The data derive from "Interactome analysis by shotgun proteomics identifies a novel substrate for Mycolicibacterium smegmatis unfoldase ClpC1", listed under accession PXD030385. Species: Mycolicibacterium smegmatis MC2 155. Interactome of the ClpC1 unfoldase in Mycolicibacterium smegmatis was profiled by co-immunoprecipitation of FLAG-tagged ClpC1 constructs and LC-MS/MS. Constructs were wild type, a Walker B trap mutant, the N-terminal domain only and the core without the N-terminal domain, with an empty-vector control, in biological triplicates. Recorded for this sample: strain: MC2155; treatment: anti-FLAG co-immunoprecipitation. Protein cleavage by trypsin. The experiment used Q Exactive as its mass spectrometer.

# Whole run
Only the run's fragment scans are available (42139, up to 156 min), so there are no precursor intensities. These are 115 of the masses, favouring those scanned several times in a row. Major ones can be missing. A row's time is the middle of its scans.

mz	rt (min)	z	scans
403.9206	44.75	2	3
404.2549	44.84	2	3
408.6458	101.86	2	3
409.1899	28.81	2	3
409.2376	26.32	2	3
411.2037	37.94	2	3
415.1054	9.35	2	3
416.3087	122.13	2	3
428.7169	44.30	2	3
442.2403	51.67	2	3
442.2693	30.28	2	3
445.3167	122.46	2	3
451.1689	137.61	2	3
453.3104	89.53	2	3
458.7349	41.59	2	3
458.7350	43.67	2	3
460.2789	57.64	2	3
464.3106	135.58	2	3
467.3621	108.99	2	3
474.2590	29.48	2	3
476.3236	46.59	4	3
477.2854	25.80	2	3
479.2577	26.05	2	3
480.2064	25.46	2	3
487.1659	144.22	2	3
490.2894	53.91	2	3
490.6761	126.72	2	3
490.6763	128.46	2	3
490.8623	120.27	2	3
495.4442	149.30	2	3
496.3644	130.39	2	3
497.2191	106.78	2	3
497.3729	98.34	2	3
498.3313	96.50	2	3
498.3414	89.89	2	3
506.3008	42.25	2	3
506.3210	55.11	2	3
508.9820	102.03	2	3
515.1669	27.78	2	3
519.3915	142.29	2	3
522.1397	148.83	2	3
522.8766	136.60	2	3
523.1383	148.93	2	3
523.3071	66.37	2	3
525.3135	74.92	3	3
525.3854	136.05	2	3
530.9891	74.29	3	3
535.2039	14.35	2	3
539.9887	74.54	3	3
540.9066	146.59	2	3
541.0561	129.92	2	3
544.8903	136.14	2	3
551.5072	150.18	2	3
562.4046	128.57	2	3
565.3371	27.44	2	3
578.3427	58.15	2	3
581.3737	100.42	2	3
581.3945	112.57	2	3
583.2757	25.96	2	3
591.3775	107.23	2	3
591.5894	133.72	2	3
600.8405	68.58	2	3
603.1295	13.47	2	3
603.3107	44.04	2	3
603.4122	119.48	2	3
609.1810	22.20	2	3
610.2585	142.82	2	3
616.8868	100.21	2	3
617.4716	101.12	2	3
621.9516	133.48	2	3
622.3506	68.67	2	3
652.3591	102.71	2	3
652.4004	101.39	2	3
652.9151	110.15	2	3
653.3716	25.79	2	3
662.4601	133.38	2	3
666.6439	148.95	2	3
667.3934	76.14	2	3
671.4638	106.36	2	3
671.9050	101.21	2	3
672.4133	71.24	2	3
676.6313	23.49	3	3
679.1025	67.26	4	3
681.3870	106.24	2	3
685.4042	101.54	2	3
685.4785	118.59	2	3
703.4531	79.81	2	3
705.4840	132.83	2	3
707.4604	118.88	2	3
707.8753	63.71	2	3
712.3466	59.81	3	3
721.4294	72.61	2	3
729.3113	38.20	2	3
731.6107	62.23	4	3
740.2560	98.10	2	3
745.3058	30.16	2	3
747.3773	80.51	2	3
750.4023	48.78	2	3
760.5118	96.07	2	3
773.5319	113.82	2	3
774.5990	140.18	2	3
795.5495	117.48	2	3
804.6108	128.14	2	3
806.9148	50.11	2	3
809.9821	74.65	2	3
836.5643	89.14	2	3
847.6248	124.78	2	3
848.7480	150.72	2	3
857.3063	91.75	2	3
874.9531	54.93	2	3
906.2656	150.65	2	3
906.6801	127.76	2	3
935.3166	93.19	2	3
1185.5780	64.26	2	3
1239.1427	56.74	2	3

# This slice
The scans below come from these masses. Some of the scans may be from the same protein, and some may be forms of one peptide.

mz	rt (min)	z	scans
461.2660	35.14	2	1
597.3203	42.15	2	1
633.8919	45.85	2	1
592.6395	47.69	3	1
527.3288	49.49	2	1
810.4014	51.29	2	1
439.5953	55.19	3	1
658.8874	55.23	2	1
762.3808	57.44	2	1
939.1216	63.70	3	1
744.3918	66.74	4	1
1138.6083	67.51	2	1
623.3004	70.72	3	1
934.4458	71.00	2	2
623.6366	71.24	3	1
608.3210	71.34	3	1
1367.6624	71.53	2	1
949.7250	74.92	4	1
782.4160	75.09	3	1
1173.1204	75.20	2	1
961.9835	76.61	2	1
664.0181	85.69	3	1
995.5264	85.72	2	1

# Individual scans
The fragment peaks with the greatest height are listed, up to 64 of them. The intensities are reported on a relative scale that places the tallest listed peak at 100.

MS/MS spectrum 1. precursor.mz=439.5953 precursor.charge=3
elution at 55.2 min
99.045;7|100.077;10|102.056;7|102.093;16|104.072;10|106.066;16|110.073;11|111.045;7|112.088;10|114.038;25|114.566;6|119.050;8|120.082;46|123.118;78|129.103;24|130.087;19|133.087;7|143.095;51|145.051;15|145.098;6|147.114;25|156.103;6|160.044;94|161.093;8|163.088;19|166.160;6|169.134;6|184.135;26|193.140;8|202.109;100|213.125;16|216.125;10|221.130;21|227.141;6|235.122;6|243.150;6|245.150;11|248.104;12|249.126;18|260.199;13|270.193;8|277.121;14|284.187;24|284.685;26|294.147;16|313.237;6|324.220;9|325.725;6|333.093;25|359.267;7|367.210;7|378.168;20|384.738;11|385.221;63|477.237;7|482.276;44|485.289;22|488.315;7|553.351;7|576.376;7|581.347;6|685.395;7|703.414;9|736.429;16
What each peak is: {"147.114": "y1", "260.199": "y2", "359.267": "y3", "488.315": "y4", "736.429": "y6", "270.193": "b2", "385.221": "b3", "482.276": "b4", "581.347": "b5", "129.103": "y1-H2O", "130.087": "y1-NH3", "367.210": "b3-H2O", "553.351": "a5", "378.168": "int(TFE)", "477.237": "int(VTFE)", "102.056": "imm E", "112.088": "imm R-NH3", "120.082": "imm F"}
Peptide candidates: {"RLDPVTFEVLK": "99%"}

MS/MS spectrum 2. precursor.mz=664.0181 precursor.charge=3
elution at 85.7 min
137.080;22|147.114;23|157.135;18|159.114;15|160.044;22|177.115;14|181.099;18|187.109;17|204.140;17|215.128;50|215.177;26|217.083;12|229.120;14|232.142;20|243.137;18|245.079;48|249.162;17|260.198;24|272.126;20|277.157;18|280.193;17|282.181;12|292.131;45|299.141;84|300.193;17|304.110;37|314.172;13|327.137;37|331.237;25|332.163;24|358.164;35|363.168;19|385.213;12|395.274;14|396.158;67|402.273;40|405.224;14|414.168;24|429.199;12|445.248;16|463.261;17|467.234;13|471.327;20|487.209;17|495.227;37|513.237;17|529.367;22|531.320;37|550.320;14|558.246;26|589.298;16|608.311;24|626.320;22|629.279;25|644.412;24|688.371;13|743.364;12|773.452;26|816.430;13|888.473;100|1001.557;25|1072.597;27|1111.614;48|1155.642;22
What each peak is: {"147.114": "y1", "260.198": "y2", "331.237": "y3", "402.273": "y4", "531.320": "y5", "773.452": "y7", "888.473": "y8", "1001.557": "y9", "1072.597": "y10", "327.137": "b2", "414.168": "b3", "513.237": "b4", "626.320": "b5", "396.158": "b3-H2O", "495.227": "b4-H2O", "608.311": "b5-H2O", "299.141": "a2", "272.126": "int(EAA)", "282.181": "int(SVI-H2O)", "300.193": "int(SVI)", "314.172": "int(IEA)", "358.164": "int(IDE)", "363.168": "int(YQA)", "385.213": "int(IEAA)", "429.199": "int(AIDE)", "463.261": "int(YSVI)", "487.209": "int(DEIE)"}
Peptide candidates: {"YYSVIYQAIDEIEAALK selected as M+1": "99%"}

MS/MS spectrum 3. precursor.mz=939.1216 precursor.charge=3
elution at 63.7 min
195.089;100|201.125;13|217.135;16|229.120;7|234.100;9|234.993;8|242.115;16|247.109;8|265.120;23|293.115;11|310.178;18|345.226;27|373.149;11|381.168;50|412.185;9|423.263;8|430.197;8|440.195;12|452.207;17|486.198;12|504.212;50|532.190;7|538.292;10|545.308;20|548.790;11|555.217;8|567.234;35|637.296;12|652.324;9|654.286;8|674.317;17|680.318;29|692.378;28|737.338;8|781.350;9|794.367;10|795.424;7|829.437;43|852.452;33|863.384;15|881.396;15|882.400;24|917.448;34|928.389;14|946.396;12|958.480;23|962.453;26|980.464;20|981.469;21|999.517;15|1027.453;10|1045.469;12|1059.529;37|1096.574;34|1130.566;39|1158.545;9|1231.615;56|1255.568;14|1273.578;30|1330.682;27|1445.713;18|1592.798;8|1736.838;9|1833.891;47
What each peak is: {"345.226": "y3", "545.308": "y5", "692.378": "y6", "829.437": "y7", "958.480": "y8", "1059.529": "y9", "1130.566": "y10", "1231.615": "y11", "1330.682": "y12", "1445.713": "y13", "1736.838": "y16", "1833.891": "y17", "917.448": "y17 2+", "195.089": "b2", "381.168": "b3", "452.207": "b4", "567.234": "b5", "680.318": "b6", "737.338": "b7", "794.367": "b8", "881.396": "b9", "980.464": "b10", "863.384": "b9-H2O", "962.453": "b10-H2O", "652.324": "a6", "201.125": "int(VT)", "229.120": "int(DI)", "242.115": "int(PGS)", "504.212": "int(PGSFD)", "882.400": "b9 M+1", "981.469": "b10 M+1"}
Peptide candidates: {"GHWADIGGSVPGSFDVTATEHFAEGLR selected as M+2": "99%"}

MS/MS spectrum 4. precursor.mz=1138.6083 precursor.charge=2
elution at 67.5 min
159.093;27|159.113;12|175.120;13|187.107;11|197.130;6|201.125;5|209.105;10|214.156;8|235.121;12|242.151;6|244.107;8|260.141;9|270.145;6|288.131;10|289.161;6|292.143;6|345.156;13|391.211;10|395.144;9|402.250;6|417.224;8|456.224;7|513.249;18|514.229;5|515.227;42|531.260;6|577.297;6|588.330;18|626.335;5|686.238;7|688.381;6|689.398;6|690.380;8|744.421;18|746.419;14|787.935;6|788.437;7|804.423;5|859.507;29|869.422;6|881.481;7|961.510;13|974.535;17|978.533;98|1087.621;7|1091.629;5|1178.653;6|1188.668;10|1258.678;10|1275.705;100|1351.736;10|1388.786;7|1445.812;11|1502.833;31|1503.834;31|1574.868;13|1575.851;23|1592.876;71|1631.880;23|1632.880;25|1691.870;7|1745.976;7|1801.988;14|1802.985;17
What each peak is: {"175.120": "y1", "289.161": "y2", "402.250": "y3", "588.330": "y4", "744.421": "y6", "881.481": "y7", "978.533": "y8", "1091.629": "y9", "1178.653": "y10", "1275.705": "y11", "1388.786": "y12", "1445.812": "y13", "1502.833": "y14", "1631.880": "y15", "1801.988": "y17", "187.107": "b2", "531.260": "b5", "961.510": "y8-NH3", "1258.678": "y11-NH3", "270.145": "b3-H2O", "456.224": "b4-H2O", "513.249": "b5-H2O", "626.335": "b6-H2O", "869.422": "b9-H2O", "159.113": "a2", "201.125": "int(VT)", "235.121": "int(PH)", "292.143": "int(PHG)", "345.156": "int(TWG)", "391.211": "int(PHGV)", "690.380": "int(PHGVWL)", "159.093": "imm W", "1503.834": "y14 M+1", "1632.880": "y15 M+1", "1802.985": "y17 M+1"}
Peptide candidates: {"SVTWGIEGGLPSIPHGVWLNR selected as M+1": "99%"}

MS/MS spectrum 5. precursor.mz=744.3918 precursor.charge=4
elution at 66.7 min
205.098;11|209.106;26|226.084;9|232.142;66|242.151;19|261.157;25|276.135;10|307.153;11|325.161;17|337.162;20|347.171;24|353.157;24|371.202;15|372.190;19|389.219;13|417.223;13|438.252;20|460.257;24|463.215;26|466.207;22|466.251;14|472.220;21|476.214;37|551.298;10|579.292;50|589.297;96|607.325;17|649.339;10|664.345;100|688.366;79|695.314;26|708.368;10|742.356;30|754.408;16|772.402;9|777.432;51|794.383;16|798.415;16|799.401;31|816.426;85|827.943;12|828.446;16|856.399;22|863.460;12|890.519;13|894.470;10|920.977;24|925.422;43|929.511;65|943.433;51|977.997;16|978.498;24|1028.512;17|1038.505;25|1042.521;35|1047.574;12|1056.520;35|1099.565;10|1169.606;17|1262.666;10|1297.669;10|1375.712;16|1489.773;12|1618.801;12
What each peak is: {"261.157": "y2", "389.219": "y3", "460.257": "y4", "607.325": "y5", "664.345": "y6", "777.432": "y7", "890.519": "y8", "353.157": "b4", "695.314": "b7", "794.383": "b8", "1297.669": "b12", "649.339": "b12 2+", "754.408": "b14 2+", "827.943": "b15 2+", "863.460": "b16 2+", "920.977": "b17 2+", "977.997": "b18 2+", "1042.521": "b19 2+", "372.190": "y3-NH3", "325.161": "a4", "276.135": "int(GFA)", "347.171": "int(FAQ)", "828.446": "b15 2+ M+1", "978.498": "b18 2+ M+1"}
Peptide candidates: {"GGTHLNDVSFIRPIFADNELIGFAQNK selected as M+1": "99%"}

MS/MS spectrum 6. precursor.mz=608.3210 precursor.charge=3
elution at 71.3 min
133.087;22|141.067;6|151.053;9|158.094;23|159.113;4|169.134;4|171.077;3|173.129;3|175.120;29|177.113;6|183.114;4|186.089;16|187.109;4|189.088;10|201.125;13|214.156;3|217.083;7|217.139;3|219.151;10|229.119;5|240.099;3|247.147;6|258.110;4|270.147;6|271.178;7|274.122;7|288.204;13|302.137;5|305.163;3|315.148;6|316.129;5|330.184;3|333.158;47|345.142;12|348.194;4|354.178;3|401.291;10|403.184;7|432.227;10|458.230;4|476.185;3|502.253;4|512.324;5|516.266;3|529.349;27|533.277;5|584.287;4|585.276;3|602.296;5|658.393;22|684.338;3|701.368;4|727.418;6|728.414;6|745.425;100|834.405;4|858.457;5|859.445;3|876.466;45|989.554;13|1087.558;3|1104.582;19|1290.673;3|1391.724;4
What each peak is: {"175.120": "y1", "288.204": "y2", "401.291": "y3", "529.349": "y4", "658.393": "y5", "745.425": "y6", "876.466": "y7", "989.554": "y8", "1104.582": "y9", "1290.673": "y11", "1391.724": "y12", "186.089": "b2", "333.158": "b3", "432.227": "b4", "533.277": "b5", "834.405": "b8", "271.178": "y2-NH3", "512.324": "y4-NH3", "727.418": "y6-H2O", "858.457": "y7-H2O", "859.445": "y7-NH3", "1087.558": "y9-NH3", "315.148": "b3-H2O", "316.129": "b3-NH3", "602.296": "b6-H2O", "701.368": "b7-H2O", "158.094": "a2", "305.163": "a3", "159.113": "int(SV-CO)", "171.077": "int(TS-H2O)", "173.129": "int(VT-CO)", "183.114": "int(VT-H2O)", "187.109": "int(SV)", "189.088": "int(TS)", "201.125": "int(VT)", "217.083": "int(SE)", "219.151": "int(FV-CO)", "229.119": "int(DL)", "240.099": "int(EQ-H2O)", "247.147": "int(FV)", "258.110": "int(EQ)", "302.137": "int(SVD)", "330.184": "int(FVT-H2O)", "345.142": "int(SEQ)", "348.194": "int(FVT)", "403.184": "int(TSVD)", "458.230": "int(SEQI)", "476.185": "int(MSEQ)"}
Peptide candidates: {"NAFVTSVDLMSEQILR": "99%"}

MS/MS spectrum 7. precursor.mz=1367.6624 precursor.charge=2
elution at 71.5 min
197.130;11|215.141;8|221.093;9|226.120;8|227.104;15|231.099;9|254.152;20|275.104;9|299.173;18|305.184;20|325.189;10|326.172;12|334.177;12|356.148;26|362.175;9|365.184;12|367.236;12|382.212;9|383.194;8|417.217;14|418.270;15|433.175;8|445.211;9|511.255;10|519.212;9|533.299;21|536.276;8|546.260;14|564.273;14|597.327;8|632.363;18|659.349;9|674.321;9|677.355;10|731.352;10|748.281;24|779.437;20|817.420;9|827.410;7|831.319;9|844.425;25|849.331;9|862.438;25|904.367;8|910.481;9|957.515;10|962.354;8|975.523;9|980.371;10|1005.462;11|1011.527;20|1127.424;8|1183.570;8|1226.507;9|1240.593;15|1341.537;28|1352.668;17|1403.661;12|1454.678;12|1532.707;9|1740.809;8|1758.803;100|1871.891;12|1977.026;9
What each peak is: {"305.184": "y3", "418.270": "y4", "533.299": "y5", "632.363": "y6", "779.437": "y7", "910.481": "y8", "1011.527": "y9", "1183.570": "y11", "1240.593": "y12", "1403.661": "y13", "1532.707": "y14", "1758.803": "y16", "1871.891": "y17", "299.173": "b3", "862.438": "b8", "975.523": "b9", "382.212": "b4-H2O", "383.194": "b4-NH3", "511.255": "b5-H2O", "674.321": "b6-H2O", "844.425": "b8-H2O", "957.515": "b9-H2O", "197.130": "int(LT-H2O)", "215.141": "int(LT)", "221.093": "int(YG)", "227.104": "int(PE)", "231.099": "int(TE)", "334.177": "int(YGL)", "356.148": "int(PEE)", "362.175": "int(FVD)", "519.212": "int(PEEY)"}
Peptide candidates: {"GQLTEYGLIPEEYGGDTMFVDISAK selected as M+1": "99%"}

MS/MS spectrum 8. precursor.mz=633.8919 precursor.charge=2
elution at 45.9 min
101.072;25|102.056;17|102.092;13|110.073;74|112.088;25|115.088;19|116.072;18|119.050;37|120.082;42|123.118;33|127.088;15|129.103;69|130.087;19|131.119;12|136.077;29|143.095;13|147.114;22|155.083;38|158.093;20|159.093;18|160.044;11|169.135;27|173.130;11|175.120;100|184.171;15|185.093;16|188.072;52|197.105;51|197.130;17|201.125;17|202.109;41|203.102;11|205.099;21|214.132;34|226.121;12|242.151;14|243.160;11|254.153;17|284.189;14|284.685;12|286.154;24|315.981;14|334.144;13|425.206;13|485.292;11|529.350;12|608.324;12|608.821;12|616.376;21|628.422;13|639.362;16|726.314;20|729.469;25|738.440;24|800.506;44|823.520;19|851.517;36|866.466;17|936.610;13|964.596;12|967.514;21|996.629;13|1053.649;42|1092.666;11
What each peak is: {"175.120": "y1", "529.350": "y4", "628.422": "y5", "729.469": "y6", "800.506": "y7", "996.629": "y9", "1053.649": "y10", "214.132": "b2", "639.362": "b7", "851.517": "b9", "964.596": "b10", "1092.666": "b11", "158.093": "y1-NH3", "286.154": "y2-NH3", "197.105": "b2-NH3", "243.160": "a3", "823.520": "a9", "936.610": "a10", "254.153": "int(GPV)", "101.072": "imm Q", "112.088": "imm R-NH3"}
Peptide candidates: {"GRGPVATVLIQR": "99%"}

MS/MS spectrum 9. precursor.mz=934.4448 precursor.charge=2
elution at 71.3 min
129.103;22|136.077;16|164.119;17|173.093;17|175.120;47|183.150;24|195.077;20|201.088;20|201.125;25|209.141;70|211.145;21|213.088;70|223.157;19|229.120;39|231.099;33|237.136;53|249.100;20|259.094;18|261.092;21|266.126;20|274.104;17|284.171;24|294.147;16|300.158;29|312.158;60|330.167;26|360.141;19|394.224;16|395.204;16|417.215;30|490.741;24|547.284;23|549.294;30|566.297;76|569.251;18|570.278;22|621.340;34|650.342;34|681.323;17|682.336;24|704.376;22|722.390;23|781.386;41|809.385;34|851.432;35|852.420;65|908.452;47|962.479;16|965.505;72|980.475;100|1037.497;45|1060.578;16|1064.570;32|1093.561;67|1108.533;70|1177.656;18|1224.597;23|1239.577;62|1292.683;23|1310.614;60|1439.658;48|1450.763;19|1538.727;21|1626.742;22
What each peak is: {"175.120": "y1", "566.297": "y4", "681.323": "y5", "809.385": "y6", "908.452": "y7", "1037.497": "y8", "1108.533": "y9", "1239.577": "y10", "1310.614": "y11", "1439.658": "y12", "1538.727": "y13", "231.099": "b2", "330.167": "b3", "213.088": "b2-H2O", "312.158": "b3-H2O", "300.158": "int(VEA)", "136.077": "imm Y"}
Peptide candidates: {"ETVVEAMAEVQDYVER": "99%"}

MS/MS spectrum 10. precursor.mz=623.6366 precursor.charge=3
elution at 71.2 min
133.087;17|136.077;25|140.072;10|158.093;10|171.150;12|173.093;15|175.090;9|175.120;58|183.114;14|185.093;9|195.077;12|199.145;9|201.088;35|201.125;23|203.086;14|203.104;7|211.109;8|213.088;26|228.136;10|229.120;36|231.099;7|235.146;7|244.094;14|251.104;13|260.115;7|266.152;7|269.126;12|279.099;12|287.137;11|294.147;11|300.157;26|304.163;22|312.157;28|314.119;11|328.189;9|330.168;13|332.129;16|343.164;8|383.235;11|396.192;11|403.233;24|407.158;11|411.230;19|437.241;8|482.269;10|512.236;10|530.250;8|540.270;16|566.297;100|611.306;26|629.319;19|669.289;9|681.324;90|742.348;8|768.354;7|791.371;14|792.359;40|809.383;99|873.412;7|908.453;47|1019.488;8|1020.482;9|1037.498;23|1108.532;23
What each peak is: {"175.120": "y1", "304.163": "y2", "403.233": "y3", "566.297": "y4", "681.324": "y5", "809.383": "y6", "908.453": "y7", "1037.498": "y8", "1108.532": "y9", "231.099": "b2", "330.168": "b3", "629.319": "b6", "158.093": "y1-NH3", "287.137": "y2-NH3", "791.371": "y6-H2O", "792.359": "y6-NH3", "396.192": "y6-H2O 2+", "1019.488": "y8-H2O", "213.088": "b2-H2O", "312.157": "b3-H2O", "411.230": "b4-H2O", "540.270": "b5-H2O", "611.306": "b6-H2O", "742.348": "b7-H2O", "203.104": "a2", "171.150": "int(VV-CO)", "173.093": "int(EA-CO)", "175.090": "int(AM-CO)", "183.114": "int(TV-H2O)", "199.145": "int(VV)", "201.088": "int(EA)", "201.125": "int(TV)", "203.086": "int(AM)", "211.109": "int(VE-H2O)", "228.136": "int(VQ)", "229.120": "int(VE)", "244.094": "int(QD)", "251.104": "int(DY-CO)", "279.099": "int(DY)", "300.157": "int(VEA)", "314.119": "int(EAM-H2O)", "328.189": "int(VVE)", "332.129": "int(EAM)", "343.164": "int(VQD)", "407.158": "int(QDY)", "136.077": "imm Y", "1020.482": "y8-H2O M+1"}
Peptide candidates: {"ETVVEAMAEVQDYVER selected as M+1": "99%"}

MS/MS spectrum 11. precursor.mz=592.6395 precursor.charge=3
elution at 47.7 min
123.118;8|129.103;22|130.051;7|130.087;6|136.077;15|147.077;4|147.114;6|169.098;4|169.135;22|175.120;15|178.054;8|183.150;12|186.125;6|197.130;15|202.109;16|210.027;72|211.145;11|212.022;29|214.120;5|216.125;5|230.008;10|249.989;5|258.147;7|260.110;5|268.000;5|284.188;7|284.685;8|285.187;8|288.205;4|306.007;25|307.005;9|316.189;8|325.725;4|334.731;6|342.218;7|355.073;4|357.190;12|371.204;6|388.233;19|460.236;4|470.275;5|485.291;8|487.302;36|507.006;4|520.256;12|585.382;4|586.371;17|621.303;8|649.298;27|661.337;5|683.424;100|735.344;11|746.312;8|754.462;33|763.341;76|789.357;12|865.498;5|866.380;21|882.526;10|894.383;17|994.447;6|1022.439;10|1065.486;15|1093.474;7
What each peak is: {"175.120": "y1", "388.233": "y4", "487.302": "y5", "586.371": "y6", "683.424": "y7", "342.218": "y7 2+", "754.462": "y8", "882.526": "y9", "357.190": "b3", "520.256": "b4", "649.298": "b5", "763.341": "b6", "894.383": "b7", "1022.439": "b8", "1093.474": "b9", "371.204": "y4-NH3", "470.275": "y5-NH3", "865.498": "y9-NH3", "746.312": "b6-NH3", "621.303": "a5", "735.344": "a6", "994.447": "a8", "1065.486": "a9", "169.098": "int(AP)", "169.135": "int(PV-CO)", "197.130": "int(PV)", "214.120": "int(VGG)", "260.110": "int(MQ)", "136.077": "imm Y"}
Peptide candidates: {"RAEYENMQAPVVGGVR": "99%"}

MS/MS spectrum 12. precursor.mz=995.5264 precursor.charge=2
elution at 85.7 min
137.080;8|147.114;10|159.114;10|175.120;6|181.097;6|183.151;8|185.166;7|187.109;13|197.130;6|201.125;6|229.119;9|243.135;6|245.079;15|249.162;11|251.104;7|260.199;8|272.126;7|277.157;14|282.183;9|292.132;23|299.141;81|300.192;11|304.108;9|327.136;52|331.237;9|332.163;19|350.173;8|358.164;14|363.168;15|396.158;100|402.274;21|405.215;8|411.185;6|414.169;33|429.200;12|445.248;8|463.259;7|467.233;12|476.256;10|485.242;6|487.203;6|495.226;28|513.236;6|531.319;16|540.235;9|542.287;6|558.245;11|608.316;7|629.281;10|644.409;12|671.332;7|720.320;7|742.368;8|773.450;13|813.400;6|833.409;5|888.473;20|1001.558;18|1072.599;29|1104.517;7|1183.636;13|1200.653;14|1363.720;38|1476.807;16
What each peak is: {"147.114": "y1", "260.199": "y2", "331.237": "y3", "402.274": "y4", "531.319": "y5", "644.409": "y6", "773.450": "y7", "888.473": "y8", "1001.558": "y9", "1072.599": "y10", "1200.653": "y11", "1363.720": "y12", "1476.807": "y13", "327.136": "b2", "414.169": "b3", "513.236": "b4", "1183.636": "y11-NH3", "396.158": "b3-H2O", "495.226": "b4-H2O", "608.316": "b5-H2O", "299.141": "a2", "485.242": "a4", "159.114": "int(SV-CO)", "187.109": "int(SV)", "201.125": "int(ID-CO)", "229.119": "int(ID)", "243.135": "int(EI)", "245.079": "int(DE)", "249.162": "int(IY-CO)", "251.104": "int(YS)", "272.126": "int(EAA)", "277.157": "int(IY)", "282.183": "int(SVI-H2O)", "292.132": "int(YQ)", "300.192": "int(SVI)", "332.163": "int(YSV-H2O)", "350.173": "int(YSV)", "358.164": "int(IDE)", "363.168": "int(YQA)", "405.215": "int(IYQ)", "429.200": "int(AIDE)", "463.259": "int(YSVI)", "476.256": "int(IYQA)", "487.203": "int(DEIE)"}
Peptide candidates: {"YYSVIYQAIDEIEAALK selected as M+1": "99%"}

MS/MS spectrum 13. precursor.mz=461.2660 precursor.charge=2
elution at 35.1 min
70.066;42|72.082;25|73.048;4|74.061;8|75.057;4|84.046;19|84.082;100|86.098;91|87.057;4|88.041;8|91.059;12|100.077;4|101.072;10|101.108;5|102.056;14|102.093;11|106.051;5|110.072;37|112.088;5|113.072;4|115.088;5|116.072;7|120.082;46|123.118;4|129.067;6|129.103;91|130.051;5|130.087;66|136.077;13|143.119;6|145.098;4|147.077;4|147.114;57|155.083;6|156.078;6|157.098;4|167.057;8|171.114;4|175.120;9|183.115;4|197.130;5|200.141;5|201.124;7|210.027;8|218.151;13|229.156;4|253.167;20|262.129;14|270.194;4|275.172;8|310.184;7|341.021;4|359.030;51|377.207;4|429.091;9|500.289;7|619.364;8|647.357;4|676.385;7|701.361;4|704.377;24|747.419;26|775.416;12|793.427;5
What each peak is: {"147.114": "y1", "218.151": "y2", "275.172": "y3", "270.194": "b2", "500.289": "b4", "647.357": "b5", "704.377": "b6", "775.416": "b7", "129.103": "y1-H2O", "130.087": "y1-NH3", "200.141": "y2-H2O", "201.124": "y2-NH3", "253.167": "b2-NH3", "619.364": "a5", "676.385": "a6", "747.419": "a7", "74.061": "imm T", "84.046": "imm E-H2O", "84.082": "imm K-NH3", "86.098": "imm L/I", "101.108": "imm K", "102.056": "imm E", "112.088": "imm R-NH3", "120.082": "imm F"}
Peptide candidates: {"LRETFGAK": "99%"}

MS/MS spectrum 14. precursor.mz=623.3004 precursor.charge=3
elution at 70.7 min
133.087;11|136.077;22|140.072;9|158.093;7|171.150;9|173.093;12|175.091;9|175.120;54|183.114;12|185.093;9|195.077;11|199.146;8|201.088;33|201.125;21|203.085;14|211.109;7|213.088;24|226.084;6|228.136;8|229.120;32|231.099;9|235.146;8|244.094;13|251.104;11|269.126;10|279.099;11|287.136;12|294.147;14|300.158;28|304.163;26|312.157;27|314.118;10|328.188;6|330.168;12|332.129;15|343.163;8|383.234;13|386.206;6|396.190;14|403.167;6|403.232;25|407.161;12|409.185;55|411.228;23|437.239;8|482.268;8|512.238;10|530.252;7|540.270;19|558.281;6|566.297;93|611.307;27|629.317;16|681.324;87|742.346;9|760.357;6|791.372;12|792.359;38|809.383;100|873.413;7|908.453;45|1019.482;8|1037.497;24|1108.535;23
The same neutral mass as scan 9, at another charge. The peaks in common include scan 9's b3, y1, y4, y5, y6, y7, y8 and y9.
What each peak is: {"175.120": "y1", "304.163": "y2", "403.232": "y3", "566.297": "y4", "681.324": "y5", "809.383": "y6", "908.453": "y7", "1037.497": "y8", "1108.535": "y9", "231.099": "b2", "330.168": "b3", "558.281": "b5", "629.317": "b6", "760.357": "b7", "158.093": "y1-NH3", "287.136": "y2-NH3", "386.206": "y3-NH3", "791.372": "y6-H2O", "792.359": "y6-NH3", "396.190": "y6-H2O 2+", "1019.482": "y8-H2O", "213.088": "b2-H2O", "312.157": "b3-H2O", "411.228": "b4-H2O", "540.270": "b5-H2O", "611.307": "b6-H2O", "742.346": "b7-H2O", "171.150": "int(VV-CO)", "173.093": "int(EA-CO)", "175.091": "int(AM-CO)", "183.114": "int(TV-H2O)", "199.146": "int(VV)", "201.088": "int(EA)", "201.125": "int(TV)", "203.085": "int(AM)", "211.109": "int(VE-H2O)", "228.136": "int(VQ)", "229.120": "int(VE)", "244.094": "int(QD)", "251.104": "int(DY-CO)", "279.099": "int(DY)", "300.158": "int(VEA)", "314.118": "int(EAM-H2O)", "328.188": "int(VVE)", "332.129": "int(EAM)", "343.163": "int(VQD)", "403.167": "int(EAMA)", "407.161": "int(QDY)", "136.077": "imm Y"}
Peptide candidates: {"ETVVEAMAEVQDYVER": "99%"}

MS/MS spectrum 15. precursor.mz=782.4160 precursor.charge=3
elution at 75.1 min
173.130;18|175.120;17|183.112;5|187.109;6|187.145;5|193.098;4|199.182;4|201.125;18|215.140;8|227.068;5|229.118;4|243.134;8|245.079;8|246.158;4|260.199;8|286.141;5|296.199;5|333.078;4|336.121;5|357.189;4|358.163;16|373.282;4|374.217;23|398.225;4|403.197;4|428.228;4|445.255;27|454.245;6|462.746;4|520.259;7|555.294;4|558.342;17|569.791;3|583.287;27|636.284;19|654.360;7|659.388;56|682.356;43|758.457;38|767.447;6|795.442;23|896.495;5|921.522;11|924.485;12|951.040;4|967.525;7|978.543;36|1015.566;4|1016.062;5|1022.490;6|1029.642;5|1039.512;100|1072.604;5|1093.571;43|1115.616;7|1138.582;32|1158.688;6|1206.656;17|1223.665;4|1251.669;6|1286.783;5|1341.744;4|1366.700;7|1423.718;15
What each peak is: {"175.120": "y1", "246.158": "y2", "374.217": "y4", "445.255": "y5", "558.342": "y6", "659.388": "y7", "758.457": "y8", "921.522": "y9", "978.543": "y10", "1093.571": "y11", "1206.656": "y12", "454.245": "b4", "583.287": "b5", "682.356": "b6", "795.442": "b7", "398.225": "b7 2+", "924.485": "b8", "462.746": "b8 2+", "1039.512": "b9", "520.259": "b9 2+", "1138.582": "b10", "569.791": "b10 2+", "1251.669": "b11", "1366.700": "b12", "1423.718": "b13", "357.189": "y4-NH3", "428.228": "y5-NH3", "1022.490": "b9-NH3", "555.294": "a5", "654.360": "a6", "767.447": "a7", "896.495": "a8", "1223.665": "a11", "173.130": "int(VT-CO)", "183.112": "int(VT-H2O)", "187.145": "int(TI-CO)", "201.125": "int(VT)", "215.140": "int(TI)", "227.068": "int(ED-H2O)", "229.118": "int(EV)", "243.134": "int(LE)", "245.079": "int(ED)", "286.141": "int(IDG)", "336.121": "int(DGY)", "358.163": "int(EEV)"}
Peptide candidates: {"RAPEEVLEDVIDGYVTIAGAAR selected as M+1": "99%"}

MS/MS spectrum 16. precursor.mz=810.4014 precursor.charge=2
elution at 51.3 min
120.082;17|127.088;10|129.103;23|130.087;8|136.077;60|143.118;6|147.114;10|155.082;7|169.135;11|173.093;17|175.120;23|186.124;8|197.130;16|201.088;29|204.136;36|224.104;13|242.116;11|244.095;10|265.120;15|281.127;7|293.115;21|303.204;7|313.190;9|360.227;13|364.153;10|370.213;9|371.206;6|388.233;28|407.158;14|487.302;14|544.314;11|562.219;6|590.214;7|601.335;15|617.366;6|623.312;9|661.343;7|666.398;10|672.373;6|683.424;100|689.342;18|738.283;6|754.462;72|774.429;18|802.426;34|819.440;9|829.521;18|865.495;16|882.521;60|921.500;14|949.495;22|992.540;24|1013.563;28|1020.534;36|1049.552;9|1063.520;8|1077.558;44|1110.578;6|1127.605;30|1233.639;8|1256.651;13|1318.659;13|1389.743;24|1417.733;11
Compared with scan 11, the neutral mass is about 156.11 Da lighter. The peaks in common include scan 11's y1, y4, y5, y7, y8 and y9. Moved by the same mass: that scan's b3 to 201.088 (b2 here), b4 to 364.153 (b3 here), b7 to 738.283 (b6 here).
What each peak is: {"175.120": "y1", "388.233": "y4", "487.302": "y5", "683.424": "y7", "754.462": "y8", "882.521": "y9", "1013.563": "y10", "1127.605": "y11", "1256.651": "y12", "201.088": "b2", "364.153": "b3", "738.283": "b6", "371.206": "y4-NH3", "666.398": "y7-NH3", "865.495": "y9-NH3", "1110.578": "y11-NH3", "590.214": "b5-NH3", "173.093": "a2", "169.135": "int(PV-CO)", "197.130": "int(PV)", "244.095": "int(EN)", "265.120": "int(EY-CO)", "293.115": "int(EY)", "313.190": "int(VVGG)", "407.158": "int(YEN)", "136.077": "imm Y"}
Peptide candidates: {"AEYENMQAPVVGGVR": "99%"}

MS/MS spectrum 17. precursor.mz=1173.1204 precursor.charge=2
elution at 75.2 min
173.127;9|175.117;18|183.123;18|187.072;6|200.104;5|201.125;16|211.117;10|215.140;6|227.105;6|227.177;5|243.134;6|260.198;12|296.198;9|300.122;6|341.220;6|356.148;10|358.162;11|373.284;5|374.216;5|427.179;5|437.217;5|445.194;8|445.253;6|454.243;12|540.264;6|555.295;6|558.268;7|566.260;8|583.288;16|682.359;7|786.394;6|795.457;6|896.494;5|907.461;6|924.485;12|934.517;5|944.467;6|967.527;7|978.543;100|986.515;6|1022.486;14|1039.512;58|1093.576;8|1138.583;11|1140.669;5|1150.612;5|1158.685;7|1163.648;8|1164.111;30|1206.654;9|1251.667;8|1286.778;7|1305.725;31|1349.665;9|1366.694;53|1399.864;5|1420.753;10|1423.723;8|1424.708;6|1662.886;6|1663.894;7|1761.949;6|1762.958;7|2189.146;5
What each peak is: {"175.117": "y1", "374.216": "y4", "445.253": "y5", "978.543": "y10", "1093.576": "y11", "1206.654": "y12", "1305.725": "y13", "1420.753": "y14", "1662.886": "y16", "1761.949": "y17", "454.243": "b4", "583.288": "b5", "682.359": "b6", "924.485": "b8", "1039.512": "b9", "1138.583": "b10", "1251.667": "b11", "1366.694": "b12", "1423.723": "b13", "211.117": "b2-NH3", "437.217": "b4-NH3", "566.260": "b5-NH3", "907.461": "b8-NH3", "1022.486": "b9-NH3", "1349.665": "b12-NH3", "555.295": "a5", "896.494": "a8", "1164.111": "p-NH3 2+", "200.104": "int(AGA)", "201.125": "int(VT)", "215.140": "int(TI)", "227.105": "int(PE)", "243.134": "int(LE)", "356.148": "int(PEE)", "358.162": "int(EEV)", "1663.894": "y16 M+1", "1762.958": "y17 M+1"}
Peptide candidates: {"RAPEEVLEDVIDGYVTIAGAAR selected as M+1": "99%"}

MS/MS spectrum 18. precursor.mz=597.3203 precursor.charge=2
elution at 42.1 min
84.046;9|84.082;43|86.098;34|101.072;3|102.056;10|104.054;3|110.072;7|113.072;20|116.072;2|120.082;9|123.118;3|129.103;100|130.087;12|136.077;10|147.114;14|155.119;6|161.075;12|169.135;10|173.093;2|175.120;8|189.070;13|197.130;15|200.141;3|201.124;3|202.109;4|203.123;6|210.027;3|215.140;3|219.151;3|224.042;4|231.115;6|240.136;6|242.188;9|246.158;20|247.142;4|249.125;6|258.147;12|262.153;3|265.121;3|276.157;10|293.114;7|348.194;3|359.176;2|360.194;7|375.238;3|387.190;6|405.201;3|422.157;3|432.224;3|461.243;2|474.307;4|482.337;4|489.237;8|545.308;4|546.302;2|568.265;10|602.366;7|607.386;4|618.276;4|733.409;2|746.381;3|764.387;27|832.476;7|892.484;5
What each peak is: {"147.114": "y1", "276.157": "y2", "405.201": "y3", "568.265": "y4", "764.387": "y6", "892.484": "y7", "189.070": "b2", "129.103": "y1-H2O", "130.087": "y1-NH3", "258.147": "y2-H2O", "387.190": "y3-H2O", "746.381": "y6-H2O", "161.075": "a2", "360.194": "int(PVY)", "422.157": "int(YEE)", "489.237": "int(PVYE)", "84.046": "imm E-H2O", "84.082": "imm K-NH3", "86.098": "imm L/I", "102.056": "imm E", "104.054": "imm M", "136.077": "imm Y"}
Peptide candidates: {"GMLKPVYEEK": "99%"}

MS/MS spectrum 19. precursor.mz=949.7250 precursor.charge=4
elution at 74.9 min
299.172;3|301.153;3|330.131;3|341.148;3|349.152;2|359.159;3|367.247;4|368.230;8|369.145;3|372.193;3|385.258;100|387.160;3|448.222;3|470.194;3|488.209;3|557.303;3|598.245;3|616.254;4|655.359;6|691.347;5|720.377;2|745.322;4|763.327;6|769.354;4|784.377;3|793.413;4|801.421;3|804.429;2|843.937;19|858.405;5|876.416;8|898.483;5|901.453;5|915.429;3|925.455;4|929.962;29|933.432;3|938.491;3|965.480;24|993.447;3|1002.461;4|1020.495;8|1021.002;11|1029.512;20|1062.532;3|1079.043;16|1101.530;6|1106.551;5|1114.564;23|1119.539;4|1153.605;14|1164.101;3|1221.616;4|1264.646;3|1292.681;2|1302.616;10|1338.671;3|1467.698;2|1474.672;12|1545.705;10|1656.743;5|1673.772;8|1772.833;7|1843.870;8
What each peak is: {"385.258": "y3", "557.303": "y5", "898.483": "y10", "1153.605": "y13", "655.359": "y14 2+", "793.413": "y16 2+", "843.937": "y17 2+", "901.453": "y18 2+", "929.962": "y19 2+", "965.480": "y20 2+", "1029.512": "y21 2+", "1079.043": "y22 2+", "1114.564": "y23 2+", "1164.101": "y24 2+", "1264.646": "y26 2+", "359.159": "b4", "616.254": "b6", "763.327": "b7", "876.416": "b8", "933.432": "b9", "1119.539": "b11", "1467.698": "b14", "367.247": "y3-H2O", "368.230": "y3-NH3", "1292.681": "y14-NH3", "1020.495": "y21-H2O 2+", "1021.002": "y21-NH3 2+", "341.148": "b4-H2O", "470.194": "b5-H2O", "598.245": "b6-H2O", "745.322": "b7-H2O", "858.405": "b8-H2O", "915.429": "b9-H2O", "1002.461": "b10-H2O", "1101.530": "b11-H2O", "299.172": "int(AVQ)", "301.153": "int(SNV)", "330.131": "int(AEE)", "349.152": "int(FSN)", "372.193": "int(SNVA)", "448.222": "int(VFSN)"}
Peptide candidates: {"GTAEEQFLGSVFSNVAVQAGDTFERPSAGGGGLGDPLR selected as M+2": "95%"}

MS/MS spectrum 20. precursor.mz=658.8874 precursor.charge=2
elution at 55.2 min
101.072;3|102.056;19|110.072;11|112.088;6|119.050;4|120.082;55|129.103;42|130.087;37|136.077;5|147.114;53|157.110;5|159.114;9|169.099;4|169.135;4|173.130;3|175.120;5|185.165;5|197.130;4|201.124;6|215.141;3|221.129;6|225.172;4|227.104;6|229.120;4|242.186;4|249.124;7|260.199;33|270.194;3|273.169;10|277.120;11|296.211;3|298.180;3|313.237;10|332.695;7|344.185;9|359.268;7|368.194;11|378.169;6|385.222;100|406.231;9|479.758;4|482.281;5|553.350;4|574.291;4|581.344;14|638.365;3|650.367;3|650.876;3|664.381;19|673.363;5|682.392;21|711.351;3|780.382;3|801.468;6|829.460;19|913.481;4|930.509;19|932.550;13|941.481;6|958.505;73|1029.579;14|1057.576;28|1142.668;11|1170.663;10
Same neutral mass as scan 1, in a different charge state and at about the same time. The peaks in common include that scan's b2, b3, b5, y1, y2 and y3.
What each peak is: {"147.114": "y1", "260.199": "y2", "359.268": "y3", "932.550": "y8", "270.194": "b2", "385.222": "b3", "581.344": "b5", "682.392": "b6", "829.460": "b7", "958.505": "b8", "479.758": "b8 2+", "1057.576": "b9", "1170.663": "b10", "129.103": "y1-H2O", "130.087": "y1-NH3", "242.186": "y2-H2O", "368.194": "b3-NH3", "664.381": "b6-H2O", "332.695": "b6-H2O 2+", "406.231": "b7-H2O 2+", "941.481": "b8-NH3", "553.350": "a5", "801.468": "a7", "930.509": "a8", "1029.579": "a9", "1142.668": "a10", "650.367": "p-NH3 2+", "169.135": "int(PV-CO)", "173.130": "int(VT-CO)", "197.130": "int(PV)", "201.124": "int(VT)", "221.129": "int(TF-CO)", "229.120": "int(LD)", "249.124": "int(TF)", "277.120": "int(FE)", "298.180": "int(PVT)", "378.169": "int(TFE)", "574.291": "int(PVTFE)", "673.363": "int(PVTFEV)", "102.056": "imm E", "112.088": "imm R-NH3", "120.082": "imm F"}
Peptide candidates: {"RLDPVTFEVLK": "99%"}

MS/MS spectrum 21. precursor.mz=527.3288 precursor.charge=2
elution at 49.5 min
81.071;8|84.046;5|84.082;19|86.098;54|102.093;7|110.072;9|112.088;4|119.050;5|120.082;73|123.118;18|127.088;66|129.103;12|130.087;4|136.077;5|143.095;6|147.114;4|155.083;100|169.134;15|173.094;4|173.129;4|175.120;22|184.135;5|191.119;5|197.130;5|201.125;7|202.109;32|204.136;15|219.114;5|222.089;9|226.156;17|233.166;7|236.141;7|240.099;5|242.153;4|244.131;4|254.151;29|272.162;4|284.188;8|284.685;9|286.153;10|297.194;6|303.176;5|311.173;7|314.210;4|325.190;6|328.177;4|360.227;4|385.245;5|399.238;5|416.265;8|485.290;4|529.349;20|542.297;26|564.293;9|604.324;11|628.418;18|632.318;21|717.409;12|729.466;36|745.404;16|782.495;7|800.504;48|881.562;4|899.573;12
Against scan 8, this peptide measures about 213.13 Da lighter. Shared peaks include scan 8's y1, y4, y5, y6 and y7.
What each peak is: {"175.120": "y1", "303.176": "y2", "416.265": "y3", "529.349": "y4", "628.418": "y5", "729.466": "y6", "800.504": "y7", "899.573": "y8", "155.083": "b2", "254.151": "b3", "325.190": "b4", "286.153": "y2-NH3", "399.238": "y3-NH3", "782.495": "y7-H2O", "881.562": "y8-H2O", "236.141": "b3-H2O", "127.088": "a2", "226.156": "a3", "297.194": "a4", "169.134": "int(PV-CO)", "173.094": "int(AT)", "173.129": "int(TV-CO)", "197.130": "int(PV)", "201.125": "int(TV)", "242.153": "int(IQ)", "272.162": "int(VAT)", "314.210": "int(TVL)", "385.245": "int(ATVL)", "84.046": "imm Q-NH3", "86.098": "imm L/I", "112.088": "imm R-NH3"}
Peptide candidates: {"GPVATVLIQR": "99%"}

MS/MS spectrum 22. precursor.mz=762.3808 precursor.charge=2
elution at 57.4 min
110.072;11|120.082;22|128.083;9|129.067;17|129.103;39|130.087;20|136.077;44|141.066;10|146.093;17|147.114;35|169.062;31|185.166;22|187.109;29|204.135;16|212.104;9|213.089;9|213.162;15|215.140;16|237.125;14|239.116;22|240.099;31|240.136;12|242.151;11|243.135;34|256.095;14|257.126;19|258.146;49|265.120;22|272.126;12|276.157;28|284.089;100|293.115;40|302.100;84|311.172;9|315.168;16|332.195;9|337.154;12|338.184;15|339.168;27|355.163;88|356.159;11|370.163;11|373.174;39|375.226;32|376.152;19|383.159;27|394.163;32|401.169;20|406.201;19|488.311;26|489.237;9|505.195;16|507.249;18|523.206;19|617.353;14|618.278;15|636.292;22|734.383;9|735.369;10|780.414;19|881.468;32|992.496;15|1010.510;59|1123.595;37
What each peak is: {"147.114": "y1", "276.157": "y2", "375.226": "y3", "488.311": "y4", "617.353": "y5", "780.414": "y6", "881.468": "y7", "1010.510": "y8", "1123.595": "y9", "302.100": "b3", "401.169": "b4", "129.103": "y1-H2O", "130.087": "y1-NH3", "258.146": "y2-H2O", "992.496": "y8-H2O", "169.062": "b2-H2O", "284.089": "b3-H2O", "383.159": "b4-H2O", "373.174": "a4", "185.166": "int(VI-CO)", "213.162": "int(VI)", "215.140": "int(IE-CO)", "237.125": "int(TY-CO)", "243.135": "int(IE)", "265.120": "int(TY)", "272.126": "int(GDV)", "293.115": "int(YE)", "376.152": "int(ETY-H2O)", "394.163": "int(ETY)", "406.201": "int(YEL)", "507.249": "int(IETY)", "523.206": "int(ETYE)", "136.077": "imm Y"}
Peptide candidates: {"EGDVIETYELVEK": "99%"}

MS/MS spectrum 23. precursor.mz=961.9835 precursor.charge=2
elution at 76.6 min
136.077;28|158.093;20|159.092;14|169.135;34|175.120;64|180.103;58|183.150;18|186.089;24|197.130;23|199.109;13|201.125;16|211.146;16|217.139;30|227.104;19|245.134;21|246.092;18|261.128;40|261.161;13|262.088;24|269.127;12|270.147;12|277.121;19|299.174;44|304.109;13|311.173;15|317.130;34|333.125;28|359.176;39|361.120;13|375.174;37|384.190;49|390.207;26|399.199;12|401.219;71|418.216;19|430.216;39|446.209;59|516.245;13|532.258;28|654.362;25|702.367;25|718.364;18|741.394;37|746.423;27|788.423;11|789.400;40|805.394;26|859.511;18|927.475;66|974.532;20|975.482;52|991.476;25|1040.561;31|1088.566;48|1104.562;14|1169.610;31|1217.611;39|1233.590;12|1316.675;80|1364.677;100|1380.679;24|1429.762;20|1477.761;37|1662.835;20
What each peak is: {"175.120": "y1", "401.219": "y3", "532.258": "y4", "702.367": "y6", "789.400": "y7", "975.482": "y8", "1088.566": "y9", "1217.611": "y10", "1364.677": "y11", "1477.761": "y12", "1662.835": "y14", "261.128": "b2", "375.174": "b3", "446.209": "b4", "158.093": "y1-NH3", "384.190": "y3-NH3", "197.130": "b2-CH4SO", "311.173": "b3-CH4SO", "418.216": "a4", "299.174": "int(NAI)", "333.125": "int(M(ox)NA)", "390.207": "int(IFE)", "159.092": "imm W"}
Peptide candidates: {"IM(ox)NAIFELWSGIMPER": "99%"}

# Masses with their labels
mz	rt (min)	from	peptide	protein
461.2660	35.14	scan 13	LRETFGAK	infB
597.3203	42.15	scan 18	GMLKPVYEEK	infB
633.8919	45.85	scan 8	GRGPVATVLIQR	infB
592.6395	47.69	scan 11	RAEYENMQAPVVGGVR	infB
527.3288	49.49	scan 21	GPVATVLIQR	infB
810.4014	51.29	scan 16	AEYENMQAPVVGGVR	infB
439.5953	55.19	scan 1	RLDPVTFEVLK	N-methylhydantoinase (I7GB01)
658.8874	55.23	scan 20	RLDPVTFEVLK	N-methylhydantoinase (I7GB01)
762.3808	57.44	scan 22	EGDVIETYELVEK	infB
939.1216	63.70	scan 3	GHWADIGGSVPGSFDVTATEHFAEGLR selected as M+2	N-methylhydantoinase (I7GB01)
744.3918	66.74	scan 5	GGTHLNDVSFIRPIFADNELIGFAQNK selected as M+1	N-methylhydantoinase (I7GB01)
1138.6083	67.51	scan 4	SVTWGIEGGLPSIPHGVWLNR selected as M+1	N-methylhydantoinase (I7GB01)
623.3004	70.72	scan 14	ETVVEAMAEVQDYVER	N-methylhydantoinase (I7GB01)
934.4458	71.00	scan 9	ETVVEAMAEVQDYVER	N-methylhydantoinase (I7GB01)
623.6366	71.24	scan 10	ETVVEAMAEVQDYVER selected as M+1	N-methylhydantoinase (I7GB01)
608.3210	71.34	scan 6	NAFVTSVDLMSEQILR	N-methylhydantoinase (I7GB01)
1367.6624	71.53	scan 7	GQLTEYGLIPEEYGGDTMFVDISAK selected as M+1	infB
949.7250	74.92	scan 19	GTAEEQFLGSVFSNVAVQAGDTFERPSAGGGGLGDPLR selected as M+2	N-methylhydantoinase (I7GB01)
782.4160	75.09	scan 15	RAPEEVLEDVIDGYVTIAGAAR selected as M+1	N-methylhydantoinase (I7GB01)
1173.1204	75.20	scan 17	RAPEEVLEDVIDGYVTIAGAAR selected as M+1	N-methylhydantoinase (I7GB01)
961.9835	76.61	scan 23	IM(ox)NAIFELWSGIMPER	N-methylhydantoinase (I7GB01)
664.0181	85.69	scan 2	YYSVIYQAIDEIEAALK selected as M+1	infB
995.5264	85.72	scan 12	YYSVIYQAIDEIEAALK selected as M+1	infB

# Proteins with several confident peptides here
- Scans 1, 3, 4, 5, 6, 9, 10, 14, 15, 17, 19, 20 and 23: 9 peptides of N-methylhydantoinase (MSMEI_3878, I7GB01). These scans cover residues 10-36, 103-156, 214-229, 350-365 and 481-561 of its 656 residues.
- Scans 2, 7, 8, 11, 12, 13, 16, 18, 21 and 22: 9 peptides of Translation initiation factor IF-2 (infB, I7FJV9). These scans cover residues 47-54, 319-334, 557-581, 623-634, 813-839 and 919-931 of its 934 residues.